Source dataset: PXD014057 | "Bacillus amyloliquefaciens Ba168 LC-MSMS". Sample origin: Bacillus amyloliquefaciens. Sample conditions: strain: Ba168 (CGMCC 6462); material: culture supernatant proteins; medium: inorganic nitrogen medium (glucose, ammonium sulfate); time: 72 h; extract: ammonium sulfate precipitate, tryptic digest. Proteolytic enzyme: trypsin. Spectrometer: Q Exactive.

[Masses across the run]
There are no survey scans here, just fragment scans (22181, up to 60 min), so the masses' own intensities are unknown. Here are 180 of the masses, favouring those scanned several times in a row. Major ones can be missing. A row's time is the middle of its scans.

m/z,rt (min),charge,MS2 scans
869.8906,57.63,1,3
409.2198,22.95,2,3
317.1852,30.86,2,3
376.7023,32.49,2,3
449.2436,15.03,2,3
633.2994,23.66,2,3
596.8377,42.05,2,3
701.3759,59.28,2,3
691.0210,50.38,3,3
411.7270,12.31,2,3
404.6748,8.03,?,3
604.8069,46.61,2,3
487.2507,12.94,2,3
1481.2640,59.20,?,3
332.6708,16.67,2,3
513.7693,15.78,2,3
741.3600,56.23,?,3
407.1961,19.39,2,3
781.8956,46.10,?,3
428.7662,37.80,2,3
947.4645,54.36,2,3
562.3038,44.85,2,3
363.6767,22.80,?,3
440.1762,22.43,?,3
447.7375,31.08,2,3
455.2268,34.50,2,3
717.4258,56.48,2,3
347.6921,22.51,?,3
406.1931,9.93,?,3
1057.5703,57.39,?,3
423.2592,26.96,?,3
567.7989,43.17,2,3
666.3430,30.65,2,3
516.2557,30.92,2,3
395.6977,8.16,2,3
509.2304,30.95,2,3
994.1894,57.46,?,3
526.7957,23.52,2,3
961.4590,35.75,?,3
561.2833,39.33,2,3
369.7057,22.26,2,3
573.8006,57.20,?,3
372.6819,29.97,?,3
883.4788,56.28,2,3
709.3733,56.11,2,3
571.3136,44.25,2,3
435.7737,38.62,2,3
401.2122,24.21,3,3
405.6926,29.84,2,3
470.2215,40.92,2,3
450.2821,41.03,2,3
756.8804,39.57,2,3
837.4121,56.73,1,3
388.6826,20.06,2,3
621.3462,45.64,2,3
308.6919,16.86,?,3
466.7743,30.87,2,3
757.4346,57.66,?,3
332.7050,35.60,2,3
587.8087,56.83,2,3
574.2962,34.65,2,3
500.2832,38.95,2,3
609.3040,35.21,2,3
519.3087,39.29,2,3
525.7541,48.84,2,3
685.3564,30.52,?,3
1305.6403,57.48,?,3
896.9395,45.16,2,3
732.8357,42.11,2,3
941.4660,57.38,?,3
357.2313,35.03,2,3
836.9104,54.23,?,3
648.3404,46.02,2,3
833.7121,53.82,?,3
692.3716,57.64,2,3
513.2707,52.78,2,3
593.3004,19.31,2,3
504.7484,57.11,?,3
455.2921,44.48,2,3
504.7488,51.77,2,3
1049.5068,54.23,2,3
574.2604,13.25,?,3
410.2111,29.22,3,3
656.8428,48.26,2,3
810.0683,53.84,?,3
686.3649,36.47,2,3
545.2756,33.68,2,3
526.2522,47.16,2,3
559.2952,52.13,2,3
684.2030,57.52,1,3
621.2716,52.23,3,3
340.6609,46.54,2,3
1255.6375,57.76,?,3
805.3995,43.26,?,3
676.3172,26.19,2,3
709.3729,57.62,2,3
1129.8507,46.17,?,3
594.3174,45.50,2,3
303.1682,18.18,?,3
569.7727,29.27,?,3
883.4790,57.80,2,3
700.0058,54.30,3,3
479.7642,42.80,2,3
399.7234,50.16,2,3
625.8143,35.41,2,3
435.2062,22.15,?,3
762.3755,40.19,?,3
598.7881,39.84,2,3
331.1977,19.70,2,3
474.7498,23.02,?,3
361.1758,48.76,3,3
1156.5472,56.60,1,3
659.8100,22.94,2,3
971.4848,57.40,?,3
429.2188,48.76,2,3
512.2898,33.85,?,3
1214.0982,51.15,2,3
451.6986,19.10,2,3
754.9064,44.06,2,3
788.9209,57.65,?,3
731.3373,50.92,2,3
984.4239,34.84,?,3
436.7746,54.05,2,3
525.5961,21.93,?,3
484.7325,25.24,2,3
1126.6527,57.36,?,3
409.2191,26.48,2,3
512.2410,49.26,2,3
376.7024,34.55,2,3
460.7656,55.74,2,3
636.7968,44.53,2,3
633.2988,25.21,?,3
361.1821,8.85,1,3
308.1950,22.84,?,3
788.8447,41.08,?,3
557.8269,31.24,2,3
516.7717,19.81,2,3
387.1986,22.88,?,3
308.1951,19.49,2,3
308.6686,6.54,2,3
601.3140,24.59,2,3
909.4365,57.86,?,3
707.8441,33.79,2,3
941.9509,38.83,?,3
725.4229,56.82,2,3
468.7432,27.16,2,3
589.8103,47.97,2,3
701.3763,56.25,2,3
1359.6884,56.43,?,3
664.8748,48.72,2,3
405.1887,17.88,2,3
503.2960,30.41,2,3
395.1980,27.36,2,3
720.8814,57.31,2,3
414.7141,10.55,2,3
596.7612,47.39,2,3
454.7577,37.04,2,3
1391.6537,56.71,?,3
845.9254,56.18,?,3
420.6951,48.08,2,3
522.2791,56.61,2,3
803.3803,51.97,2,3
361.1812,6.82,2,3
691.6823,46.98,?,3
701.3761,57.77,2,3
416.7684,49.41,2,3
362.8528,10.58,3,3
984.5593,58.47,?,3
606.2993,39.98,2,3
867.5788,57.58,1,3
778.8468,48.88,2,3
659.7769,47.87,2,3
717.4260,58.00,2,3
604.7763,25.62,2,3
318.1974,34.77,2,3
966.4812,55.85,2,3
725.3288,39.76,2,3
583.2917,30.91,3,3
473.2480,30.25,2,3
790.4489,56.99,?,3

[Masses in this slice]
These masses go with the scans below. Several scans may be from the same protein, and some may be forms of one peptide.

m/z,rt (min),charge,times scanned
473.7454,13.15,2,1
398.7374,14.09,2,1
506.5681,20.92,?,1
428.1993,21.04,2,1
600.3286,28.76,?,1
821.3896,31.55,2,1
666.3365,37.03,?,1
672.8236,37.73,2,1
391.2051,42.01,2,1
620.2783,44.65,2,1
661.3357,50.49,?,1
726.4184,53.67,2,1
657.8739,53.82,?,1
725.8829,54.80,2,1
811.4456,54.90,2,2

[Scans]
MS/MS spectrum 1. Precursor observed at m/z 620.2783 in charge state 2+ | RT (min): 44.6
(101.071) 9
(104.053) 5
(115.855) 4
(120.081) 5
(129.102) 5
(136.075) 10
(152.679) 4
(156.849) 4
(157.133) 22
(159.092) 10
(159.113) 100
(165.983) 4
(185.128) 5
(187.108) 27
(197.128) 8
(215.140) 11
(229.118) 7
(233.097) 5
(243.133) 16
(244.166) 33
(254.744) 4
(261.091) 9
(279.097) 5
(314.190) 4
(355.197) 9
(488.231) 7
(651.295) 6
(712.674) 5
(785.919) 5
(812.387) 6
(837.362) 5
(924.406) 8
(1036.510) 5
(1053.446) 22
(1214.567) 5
ID: SVESWYDEPK, probability 99%
From: Coproporphyrin III ferrochelatase (hemH, A0A9Q3LF48)
Fragment ions: 159.113 [a2], 244.166 [y2], 187.108 [b2], 1053.446 [y8], 159.092 [imm. W], 136.075 [imm. Y], 355.197 [y3-H2O], 924.406 [y7], 488.231 [y4], 229.118 [int VE], 651.295 [y5], 129.102 [y1-H2O], 279.097 [int YD], 837.362 [y6]

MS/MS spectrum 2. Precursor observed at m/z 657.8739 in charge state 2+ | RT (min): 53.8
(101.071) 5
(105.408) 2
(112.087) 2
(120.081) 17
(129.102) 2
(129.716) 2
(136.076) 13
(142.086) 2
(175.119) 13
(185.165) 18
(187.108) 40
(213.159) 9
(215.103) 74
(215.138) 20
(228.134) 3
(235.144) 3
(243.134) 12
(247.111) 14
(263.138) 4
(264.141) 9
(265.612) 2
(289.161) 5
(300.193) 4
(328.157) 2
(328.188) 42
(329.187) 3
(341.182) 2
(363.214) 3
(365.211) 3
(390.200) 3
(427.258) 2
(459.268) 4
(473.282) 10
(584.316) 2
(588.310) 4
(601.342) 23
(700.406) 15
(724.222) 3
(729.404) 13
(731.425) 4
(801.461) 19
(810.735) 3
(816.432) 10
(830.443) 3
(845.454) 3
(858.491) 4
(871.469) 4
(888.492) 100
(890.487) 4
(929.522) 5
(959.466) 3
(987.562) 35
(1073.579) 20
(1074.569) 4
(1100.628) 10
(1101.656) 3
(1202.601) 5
ID: DVLVSTVQALNR, probability 99%
From: Multifunctional fusion protein (secDF, A0AAP3YCE8)
Fragment ions: 888.492 [y8], 215.103 [b2], 328.188 [b3], 187.108 [a2], 987.562 [y9], 601.342 [y5], 801.461 [y7], 185.165 [int VL-CO], 700.406 [y6], 175.119 [y1], 473.282 [y4], 213.159 [int VL], 101.071 [imm. Q], 289.161 [y2], 871.469 [y8-NH3], 300.193 [a3], 228.134 [int VQ], 584.316 [y5-NH3], 427.258 [b4], 112.087 [imm. R-NH3]

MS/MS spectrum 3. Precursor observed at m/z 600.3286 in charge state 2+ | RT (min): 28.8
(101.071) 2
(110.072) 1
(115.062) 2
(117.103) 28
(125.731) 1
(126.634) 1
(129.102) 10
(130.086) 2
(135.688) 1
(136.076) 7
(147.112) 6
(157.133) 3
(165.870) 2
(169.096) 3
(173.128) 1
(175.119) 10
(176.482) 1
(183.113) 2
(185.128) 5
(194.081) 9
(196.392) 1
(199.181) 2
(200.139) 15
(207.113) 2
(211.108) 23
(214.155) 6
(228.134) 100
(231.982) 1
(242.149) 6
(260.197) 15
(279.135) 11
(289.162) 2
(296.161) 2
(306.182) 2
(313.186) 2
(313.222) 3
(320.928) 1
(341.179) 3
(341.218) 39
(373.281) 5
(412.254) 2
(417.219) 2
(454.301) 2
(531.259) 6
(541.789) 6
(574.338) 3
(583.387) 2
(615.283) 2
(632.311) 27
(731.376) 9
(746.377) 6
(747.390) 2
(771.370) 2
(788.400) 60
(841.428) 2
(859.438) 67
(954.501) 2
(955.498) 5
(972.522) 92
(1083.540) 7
ID: VQLAGVTNQNR, probability 99%
From: Multifunctional fusion protein (secDF, A0AAP3YCE8)
Fragment ions: 228.134 [b2], 972.522 [y9], 859.438 [y8], 788.400 [y7], 341.218 [b3], 632.311 [y5], 211.108 [b2-NH3], 200.139 [a2], 175.119 [y1], 731.376 [y6], 242.149 [int QL], 541.789 [y10-H2O++], 214.155 [int QL-CO], 531.259 [y4], 185.128 [int LA], 955.498 [y9-NH3], 157.133 [int LA-CO], 313.222 [a3], 101.071 [imm. Q], 313.186 [int QLA], 771.370 [y7-NH3], 417.219 [y3], 841.428 [y8-H2O], 289.162 [y2], 615.283 [y5-NH3], 412.254 [b4]

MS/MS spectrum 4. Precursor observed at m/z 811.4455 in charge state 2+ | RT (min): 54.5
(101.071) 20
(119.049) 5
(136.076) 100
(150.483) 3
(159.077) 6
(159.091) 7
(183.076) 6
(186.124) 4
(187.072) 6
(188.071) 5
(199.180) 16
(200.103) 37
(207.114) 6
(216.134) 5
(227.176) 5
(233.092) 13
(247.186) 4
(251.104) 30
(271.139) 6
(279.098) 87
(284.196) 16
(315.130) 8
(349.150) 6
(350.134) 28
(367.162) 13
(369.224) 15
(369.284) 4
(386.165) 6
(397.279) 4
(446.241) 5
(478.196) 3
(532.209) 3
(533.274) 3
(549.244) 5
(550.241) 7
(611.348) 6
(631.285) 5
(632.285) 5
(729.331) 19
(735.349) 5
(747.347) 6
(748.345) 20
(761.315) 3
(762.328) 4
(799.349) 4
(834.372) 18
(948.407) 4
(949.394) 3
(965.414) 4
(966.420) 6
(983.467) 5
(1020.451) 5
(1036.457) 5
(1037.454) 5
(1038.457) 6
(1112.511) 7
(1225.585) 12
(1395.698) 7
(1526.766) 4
ID: IIGLLEQEDIEPPR, probability 90%
From: Septum site-determining protein MinD (minD, A0A1Y0XB38)
Fragment ions: 101.071 [imm. Q], 284.196 [b3], 199.180 [a2], 369.224 [y3], 1225.585 [y10], 1395.698 [y12], 1112.511 [y9], 611.348 [y5], 983.467 [y8], 227.176 [b2], 369.284 [a4], 397.279 [b4]

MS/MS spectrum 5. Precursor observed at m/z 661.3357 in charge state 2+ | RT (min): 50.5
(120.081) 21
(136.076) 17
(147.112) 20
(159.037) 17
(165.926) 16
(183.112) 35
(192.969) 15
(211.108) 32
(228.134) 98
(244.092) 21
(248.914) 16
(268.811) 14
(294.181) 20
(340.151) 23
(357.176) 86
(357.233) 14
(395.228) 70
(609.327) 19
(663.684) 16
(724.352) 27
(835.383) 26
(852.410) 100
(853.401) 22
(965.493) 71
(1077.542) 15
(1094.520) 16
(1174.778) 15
ID: LNEIQDDVTFK, probability 99%
From: Coproporphyrin III ferrochelatase (hemH, A0A9Q3LF48)
Fragment ions: 852.410 [y7], 228.134 [b2], 357.176 [b3], 965.493 [y8], 395.228 [y3], 211.108 [b2-NH3], 724.352 [y6], 835.383 [y7-NH3], 340.151 [b3-NH3], 120.081 [imm. F], 244.092 [int NE], 294.181 [y2], 147.112 [y1], 609.327 [y5]

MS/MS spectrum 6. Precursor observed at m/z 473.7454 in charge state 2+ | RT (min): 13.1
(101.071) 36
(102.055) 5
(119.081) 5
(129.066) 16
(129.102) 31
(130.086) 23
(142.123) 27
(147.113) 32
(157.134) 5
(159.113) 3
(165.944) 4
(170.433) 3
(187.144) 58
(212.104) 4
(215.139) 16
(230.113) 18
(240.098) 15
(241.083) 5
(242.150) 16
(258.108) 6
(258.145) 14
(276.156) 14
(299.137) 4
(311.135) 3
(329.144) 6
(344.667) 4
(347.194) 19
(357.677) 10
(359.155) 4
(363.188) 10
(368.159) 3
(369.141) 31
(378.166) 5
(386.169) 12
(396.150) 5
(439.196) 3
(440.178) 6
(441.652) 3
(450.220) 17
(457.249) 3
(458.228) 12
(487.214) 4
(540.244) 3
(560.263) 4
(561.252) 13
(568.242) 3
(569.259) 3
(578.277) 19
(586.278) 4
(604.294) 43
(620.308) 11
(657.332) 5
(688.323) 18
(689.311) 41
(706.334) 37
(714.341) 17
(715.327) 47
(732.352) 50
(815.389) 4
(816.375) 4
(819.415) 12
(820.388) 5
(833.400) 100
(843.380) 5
ID: ITQEQAEK, probability 99%
From: Coproporphyrin III ferrochelatase (hemH, A0A9Q3LF48)
Fragment ions: 833.400 [y7], 187.144 [a2], 732.352 [y6], 715.327 [y6-NH3], 604.294 [y5], 101.071 [imm. Q], 147.113 [y1], 129.102 [y1-H2O], 130.086 [y1-NH3], 347.194 [y3], 230.113 [int TQ], 714.341 [y6-H2O], 215.139 [b2], 240.098 [int QE-H2O], 258.145 [y2-H2O], 276.156 [y2], 458.228 [y4-NH3], 386.169 [int QEQ], 357.677 [y6-H2O++], 329.144 [int EQA], 258.108 [int QE], 102.055 [imm. E], 359.155 [int TQE], 816.375 [y7-NH3], 815.389 [y7-H2O], 212.104 [int TQ-H2O], 487.214 [int TQEQ], 586.278 [y5-H2O], 311.135 [int EQA-H2O], 368.159 [int QEQ-H2O]

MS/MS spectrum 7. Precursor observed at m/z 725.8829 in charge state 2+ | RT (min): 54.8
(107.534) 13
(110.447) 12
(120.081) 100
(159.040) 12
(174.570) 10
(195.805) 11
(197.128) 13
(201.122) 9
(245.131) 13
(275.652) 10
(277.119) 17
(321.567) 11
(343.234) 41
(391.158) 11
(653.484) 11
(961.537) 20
ID: GGFEVLYDVQPVK, probability 80%
From: Multifunctional fusion protein (secDF, A0AAP3YCE8), if the peptide is right
Fragment ions: 120.081 [imm. F], 343.234 [y3], 961.537 [y8], 277.119 [int FE], 197.128 [int PV], 391.158 [b4]

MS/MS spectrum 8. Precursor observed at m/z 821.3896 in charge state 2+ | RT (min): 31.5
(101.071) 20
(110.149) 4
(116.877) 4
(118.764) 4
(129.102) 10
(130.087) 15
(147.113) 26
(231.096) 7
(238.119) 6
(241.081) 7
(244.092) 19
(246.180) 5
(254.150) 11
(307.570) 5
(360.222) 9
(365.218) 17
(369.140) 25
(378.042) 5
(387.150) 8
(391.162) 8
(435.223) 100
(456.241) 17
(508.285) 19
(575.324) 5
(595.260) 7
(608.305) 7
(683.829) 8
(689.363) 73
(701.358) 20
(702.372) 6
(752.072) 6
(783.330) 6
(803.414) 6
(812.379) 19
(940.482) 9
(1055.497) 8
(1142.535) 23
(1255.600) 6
ID: EEQLSDHTDNLNVK, probability 99%
From: Difficidin polyketide synthase (dfnD, A0A1S6KMD5)
Fragment ions: 147.113 [y1], 369.140 [b3-H2O], 1142.535 [y10], 101.071 [imm. Q], 812.379 [prec-H2O++], 130.087 [y1-NH3], 129.102 [y1-H2O], 940.482 [y8], 360.222 [y3], 1055.497 [y9], 683.829 [y12-NH3++], 387.150 [b3], 241.081 [b2-H2O], 231.096 [a2], 702.372 [y6], 803.414 [y7], 246.180 [y2]

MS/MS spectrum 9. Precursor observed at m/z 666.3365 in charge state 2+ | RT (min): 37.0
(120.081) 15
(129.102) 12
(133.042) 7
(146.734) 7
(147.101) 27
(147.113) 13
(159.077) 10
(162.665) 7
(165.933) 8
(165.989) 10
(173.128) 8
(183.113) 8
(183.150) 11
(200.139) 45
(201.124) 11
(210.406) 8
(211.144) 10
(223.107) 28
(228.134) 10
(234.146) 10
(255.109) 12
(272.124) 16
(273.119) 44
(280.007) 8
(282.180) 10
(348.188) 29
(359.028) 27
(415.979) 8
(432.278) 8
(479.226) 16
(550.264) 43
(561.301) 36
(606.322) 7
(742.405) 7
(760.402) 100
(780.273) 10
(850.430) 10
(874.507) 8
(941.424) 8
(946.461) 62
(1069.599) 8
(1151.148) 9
ID: ASNIGEPIAMNSK, probability 99%
From: Septum site-determining protein MinD (minD, A0A1Y0XB38)
Fragment ions: 760.402 [y7], 946.461 [y9], 200.139 [int NI-CO], 273.119 [b3], 550.264 [y5], 348.188 [y3], 479.226 [y4], 147.113 [y1], 129.102 [y1-H2O], 255.109 [b3-H2O], 183.150 [int PI-CO], 159.077 [b2], 228.134 [int NI], 211.144 [int PI], 282.180 [int PIA], 234.146 [y2]

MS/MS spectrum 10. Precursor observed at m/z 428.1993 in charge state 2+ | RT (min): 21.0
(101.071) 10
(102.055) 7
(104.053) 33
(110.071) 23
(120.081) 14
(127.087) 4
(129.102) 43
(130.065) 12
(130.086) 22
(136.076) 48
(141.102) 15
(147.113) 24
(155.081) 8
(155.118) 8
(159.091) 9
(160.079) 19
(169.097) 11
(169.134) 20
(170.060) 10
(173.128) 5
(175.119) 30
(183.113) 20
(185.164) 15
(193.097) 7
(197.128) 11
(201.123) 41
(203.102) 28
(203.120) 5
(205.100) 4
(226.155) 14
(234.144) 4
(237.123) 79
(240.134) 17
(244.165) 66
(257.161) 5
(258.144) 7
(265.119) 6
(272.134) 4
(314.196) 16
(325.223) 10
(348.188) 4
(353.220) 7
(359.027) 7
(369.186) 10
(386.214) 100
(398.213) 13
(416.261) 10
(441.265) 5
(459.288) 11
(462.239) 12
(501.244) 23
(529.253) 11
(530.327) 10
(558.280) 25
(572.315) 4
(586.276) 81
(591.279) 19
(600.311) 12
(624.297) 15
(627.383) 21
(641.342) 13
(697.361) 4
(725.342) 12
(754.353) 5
ID: TYESMPK, probability 99%
From: Coproporphyrin III ferrochelatase (hemH, A0A9Q3LF48)
Fragment ions: 237.123 [a2], 244.165 [y2], 136.076 [imm. Y], 129.102 [y1-H2O], 104.053 [imm. M], 147.113 [y1], 130.086 [y1-NH3], 591.279 [y5], 226.155 [y2-H2O], 462.239 [y4], 102.055 [imm. E], 265.119 [b2], 754.353 [y6]

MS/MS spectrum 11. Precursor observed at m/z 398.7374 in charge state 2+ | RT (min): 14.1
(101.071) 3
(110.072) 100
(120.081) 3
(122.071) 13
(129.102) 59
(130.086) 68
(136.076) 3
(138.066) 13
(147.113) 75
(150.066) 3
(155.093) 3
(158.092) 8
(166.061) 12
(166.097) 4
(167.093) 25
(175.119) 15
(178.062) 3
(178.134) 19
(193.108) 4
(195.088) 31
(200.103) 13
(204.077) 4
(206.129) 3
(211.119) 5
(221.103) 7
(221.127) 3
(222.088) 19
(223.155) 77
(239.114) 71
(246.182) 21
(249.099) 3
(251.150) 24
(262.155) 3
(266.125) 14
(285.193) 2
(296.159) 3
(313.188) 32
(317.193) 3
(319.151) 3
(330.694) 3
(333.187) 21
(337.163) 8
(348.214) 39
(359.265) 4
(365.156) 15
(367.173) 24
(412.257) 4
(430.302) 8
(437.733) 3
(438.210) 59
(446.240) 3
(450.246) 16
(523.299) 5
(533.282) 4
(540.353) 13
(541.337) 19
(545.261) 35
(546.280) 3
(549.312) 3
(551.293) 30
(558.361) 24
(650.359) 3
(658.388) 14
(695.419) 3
ID: THQALVK, probability 99%
From: Septum site-determining protein MinD (minD, A0A1Y0XB38)
Fragment ions: 110.072 [imm. H], 147.113 [y1], 239.114 [b2], 130.086 [y1-NH3], 438.210 [b4], 129.102 [y1-H2O], 348.214 [y6++], 313.188 [int QAL], 551.293 [b5], 558.361 [y5], 367.173 [b3], 246.182 [y2], 541.337 [y5-NH3], 450.246 [int HQAL], 266.125 [int HQ], 200.103 [int QA], 337.163 [int HQA], 430.302 [y4], 221.103 [b2-H2O], 523.299 [a5], 211.119 [a2], 359.265 [y3], 533.282 [b5-H2O], 412.257 [int QALV], 101.071 [imm. Q], 650.359 [b6], 695.419 [y6]

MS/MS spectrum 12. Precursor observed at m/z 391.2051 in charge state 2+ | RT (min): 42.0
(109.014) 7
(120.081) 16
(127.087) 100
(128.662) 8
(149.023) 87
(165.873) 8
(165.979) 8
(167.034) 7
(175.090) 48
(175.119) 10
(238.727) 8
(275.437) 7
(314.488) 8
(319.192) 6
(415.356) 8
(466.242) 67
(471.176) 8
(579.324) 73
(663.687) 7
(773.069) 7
ID: AMLGSFR, probability 95%
From: Stage V sporulation protein M (spoVM, A0A9Q5JT70)
Fragment ions: 579.324 [y5], 466.242 [y4], 175.090 [a2], 120.081 [imm. F], 175.119 [y1]

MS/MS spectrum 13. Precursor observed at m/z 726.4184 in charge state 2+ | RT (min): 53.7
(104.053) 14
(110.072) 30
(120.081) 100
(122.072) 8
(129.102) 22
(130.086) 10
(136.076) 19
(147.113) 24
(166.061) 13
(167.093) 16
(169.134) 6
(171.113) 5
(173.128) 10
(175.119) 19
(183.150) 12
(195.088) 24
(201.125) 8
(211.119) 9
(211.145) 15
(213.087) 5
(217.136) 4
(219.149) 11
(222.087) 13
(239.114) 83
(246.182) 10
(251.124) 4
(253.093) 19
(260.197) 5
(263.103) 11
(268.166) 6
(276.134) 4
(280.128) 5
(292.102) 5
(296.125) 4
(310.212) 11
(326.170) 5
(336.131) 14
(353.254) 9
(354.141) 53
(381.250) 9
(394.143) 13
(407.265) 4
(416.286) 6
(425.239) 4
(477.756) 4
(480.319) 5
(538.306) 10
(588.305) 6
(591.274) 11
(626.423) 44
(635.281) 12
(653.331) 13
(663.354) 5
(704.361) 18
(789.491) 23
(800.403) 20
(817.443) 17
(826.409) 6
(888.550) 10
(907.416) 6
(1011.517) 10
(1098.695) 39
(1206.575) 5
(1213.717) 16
ID: THDPIVYPLGIVK, probability 99%
From: Molybdate ABC transporter substrate-binding protein (BKP66_09175, A0AAP7N8I0)
Fragment ions: 239.114 [b2], 354.141 [b3], 626.423 [y6], 1098.695 [y10], 110.072 [imm. H], 147.113 [y1], 789.491 [y7], 129.102 [y1-H2O], 136.076 [imm. Y], 253.093 [int HD], 1213.717 [y11], 211.145 [int PI], 336.131 [b3-H2O], 183.150 [int PI-CO], 310.212 [int PIV], 888.550 [y8], 246.182 [y2], 130.086 [y1-NH3], 381.250 [int PLGI], 211.119 [a2], 826.409 [b7], 268.166 [int PLG], 416.286 [y4], 213.087 [int DP], 480.319 [int PLGIV], 663.354 [b6], 171.113 [int LG], 326.170 [int DPI], 425.239 [int DPIV]

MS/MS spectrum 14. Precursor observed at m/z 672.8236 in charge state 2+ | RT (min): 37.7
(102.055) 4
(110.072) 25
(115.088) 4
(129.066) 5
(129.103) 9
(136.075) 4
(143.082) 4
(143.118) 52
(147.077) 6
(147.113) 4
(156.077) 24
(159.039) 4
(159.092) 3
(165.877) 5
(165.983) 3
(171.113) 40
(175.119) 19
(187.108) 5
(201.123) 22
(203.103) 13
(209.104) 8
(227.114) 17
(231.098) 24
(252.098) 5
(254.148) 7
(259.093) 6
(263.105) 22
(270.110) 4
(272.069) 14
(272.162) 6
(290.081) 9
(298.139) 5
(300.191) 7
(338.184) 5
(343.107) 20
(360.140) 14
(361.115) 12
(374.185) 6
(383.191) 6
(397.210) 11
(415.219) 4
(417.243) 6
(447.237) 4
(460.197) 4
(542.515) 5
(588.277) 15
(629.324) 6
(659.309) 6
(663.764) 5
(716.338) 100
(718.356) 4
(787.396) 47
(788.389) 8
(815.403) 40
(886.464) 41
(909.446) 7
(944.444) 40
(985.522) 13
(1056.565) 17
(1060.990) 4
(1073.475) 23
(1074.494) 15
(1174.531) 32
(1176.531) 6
ID: AVTEEVGASYYR, probability 99%
From: Coproporphyrin III ferrochelatase (hemH, A0A9Q3LF48)
Fragment ions: 716.338 [y6], 143.118 [a2], 815.403 [y7], 171.113 [b2], 944.444 [y8], 1174.531 [y10], 231.098 [int TE], 1073.475 [y9], 201.123 [int VT], 175.119 [y1], 588.277 [y4], 360.140 [int TEE], 203.103 [int TE-CO], 254.148 [b3-H2O], 383.191 [b4-H2O], 259.093 [int EE], 272.162 [b3], 629.324 [b6], 659.309 [y5], 338.184 [y2], 129.066 [int GA], 136.075 [imm. Y], 102.055 [imm. E]

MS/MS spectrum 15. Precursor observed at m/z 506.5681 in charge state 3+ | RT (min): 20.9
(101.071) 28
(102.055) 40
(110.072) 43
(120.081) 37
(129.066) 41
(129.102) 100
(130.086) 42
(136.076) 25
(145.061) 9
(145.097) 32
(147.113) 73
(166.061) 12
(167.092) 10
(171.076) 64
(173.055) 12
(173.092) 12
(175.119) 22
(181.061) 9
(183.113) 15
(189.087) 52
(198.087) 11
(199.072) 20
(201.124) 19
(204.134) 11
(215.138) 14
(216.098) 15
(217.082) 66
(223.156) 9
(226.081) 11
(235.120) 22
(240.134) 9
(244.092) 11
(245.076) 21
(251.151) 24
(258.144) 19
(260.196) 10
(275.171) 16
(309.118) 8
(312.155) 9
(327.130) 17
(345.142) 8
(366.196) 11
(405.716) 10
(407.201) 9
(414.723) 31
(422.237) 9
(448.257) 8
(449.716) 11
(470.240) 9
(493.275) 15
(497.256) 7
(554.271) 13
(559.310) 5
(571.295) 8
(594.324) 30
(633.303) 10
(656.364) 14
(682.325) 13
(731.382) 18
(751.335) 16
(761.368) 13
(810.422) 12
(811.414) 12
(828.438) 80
ID: TDENTEPHTAFQK, probability 99%
From: Multifunctional fusion protein (secDF, A0AAP3YCE8)
Fragment ions: 129.102 [y1-H2O], 828.438 [y7], 147.113 [y1], 217.082 [b2], 189.087 [a2], 110.072 [imm. H], 130.086 [y1-NH3], 102.055 [imm. E], 120.081 [imm. F], 145.097 [int TA-CO], 414.723 [y7++], 594.324 [y5], 101.071 [imm. Q], 235.120 [int PH], 245.076 [int DE], 199.072 [b2-H2O], 258.144 [y2-NH3], 731.382 [y6], 327.130 [int ENT-H2O], 275.171 [y2], 216.098 [int NT], 493.275 [y4], 554.271 [int PHTAF], 811.414 [y7-NH3], 810.422 [y7-H2O], 173.092 [int TA], 226.081 [int EN-H2O], 198.087 [int NT-H2O], 244.092 [int EN], 366.196 [y6++], 405.716 [y7-H2O++], 422.237 [y3], 407.201 [int PHTA], 470.240 [y8-H2O++], 345.142 [int ENT]

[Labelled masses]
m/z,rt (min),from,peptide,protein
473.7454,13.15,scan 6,ITQEQAEK,hemH
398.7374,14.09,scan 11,THQALVK,minD
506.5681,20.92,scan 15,TDENTEPHTAFQK,secDF
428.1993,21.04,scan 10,TYESMPK,hemH
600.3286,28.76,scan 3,VQLAGVTNQNR,secDF
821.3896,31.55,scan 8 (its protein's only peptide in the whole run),EEQLSDHTDNLNVK,dfnD (rests on one peptide)
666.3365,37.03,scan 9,ASNIGEPIAMNSK,minD
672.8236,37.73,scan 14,AVTEEVGASYYR,hemH
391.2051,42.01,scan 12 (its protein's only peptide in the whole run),AMLGSFR,spoVM (rests on one peptide)
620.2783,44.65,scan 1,SVESWYDEPK,hemH
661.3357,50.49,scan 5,LNEIQDDVTFK,hemH
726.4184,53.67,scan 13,THDPIVYPLGIVK,Molybdate ABC transporter substrate-binding protein (A0AAP7N8I0)
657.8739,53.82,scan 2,DVLVSTVQALNR,secDF
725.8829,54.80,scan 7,GGFEVLYDVQPVK (uncertain),"secDF, if the peptide is right"
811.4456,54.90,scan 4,IIGLLEQEDIEPPR,minD

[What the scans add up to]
- Scans 1, 5, 6, 10 and 14: 5 peptides of Coproporphyrin III ferrochelatase (hemH, A0A9Q3LF48). These scans cover residues 60-67, 72-82, 144-153, 165-171 and 276-287 of its 311 residues.
- Scans 2, 3 and 15: 3 peptides of Multifunctional fusion protein (secDF, A0AAP3YCE8). These scans cover residues 59-70, 92-102 and 434-446 of its 739 residues. Scan 7 may belong here too.
- Scans 4, 9 and 11: 3 peptides of Septum site-determining protein MinD (minD, A0A1Y0XB38). These scans cover residues 70-76, 156-169 and 212-224 of its 267 residues.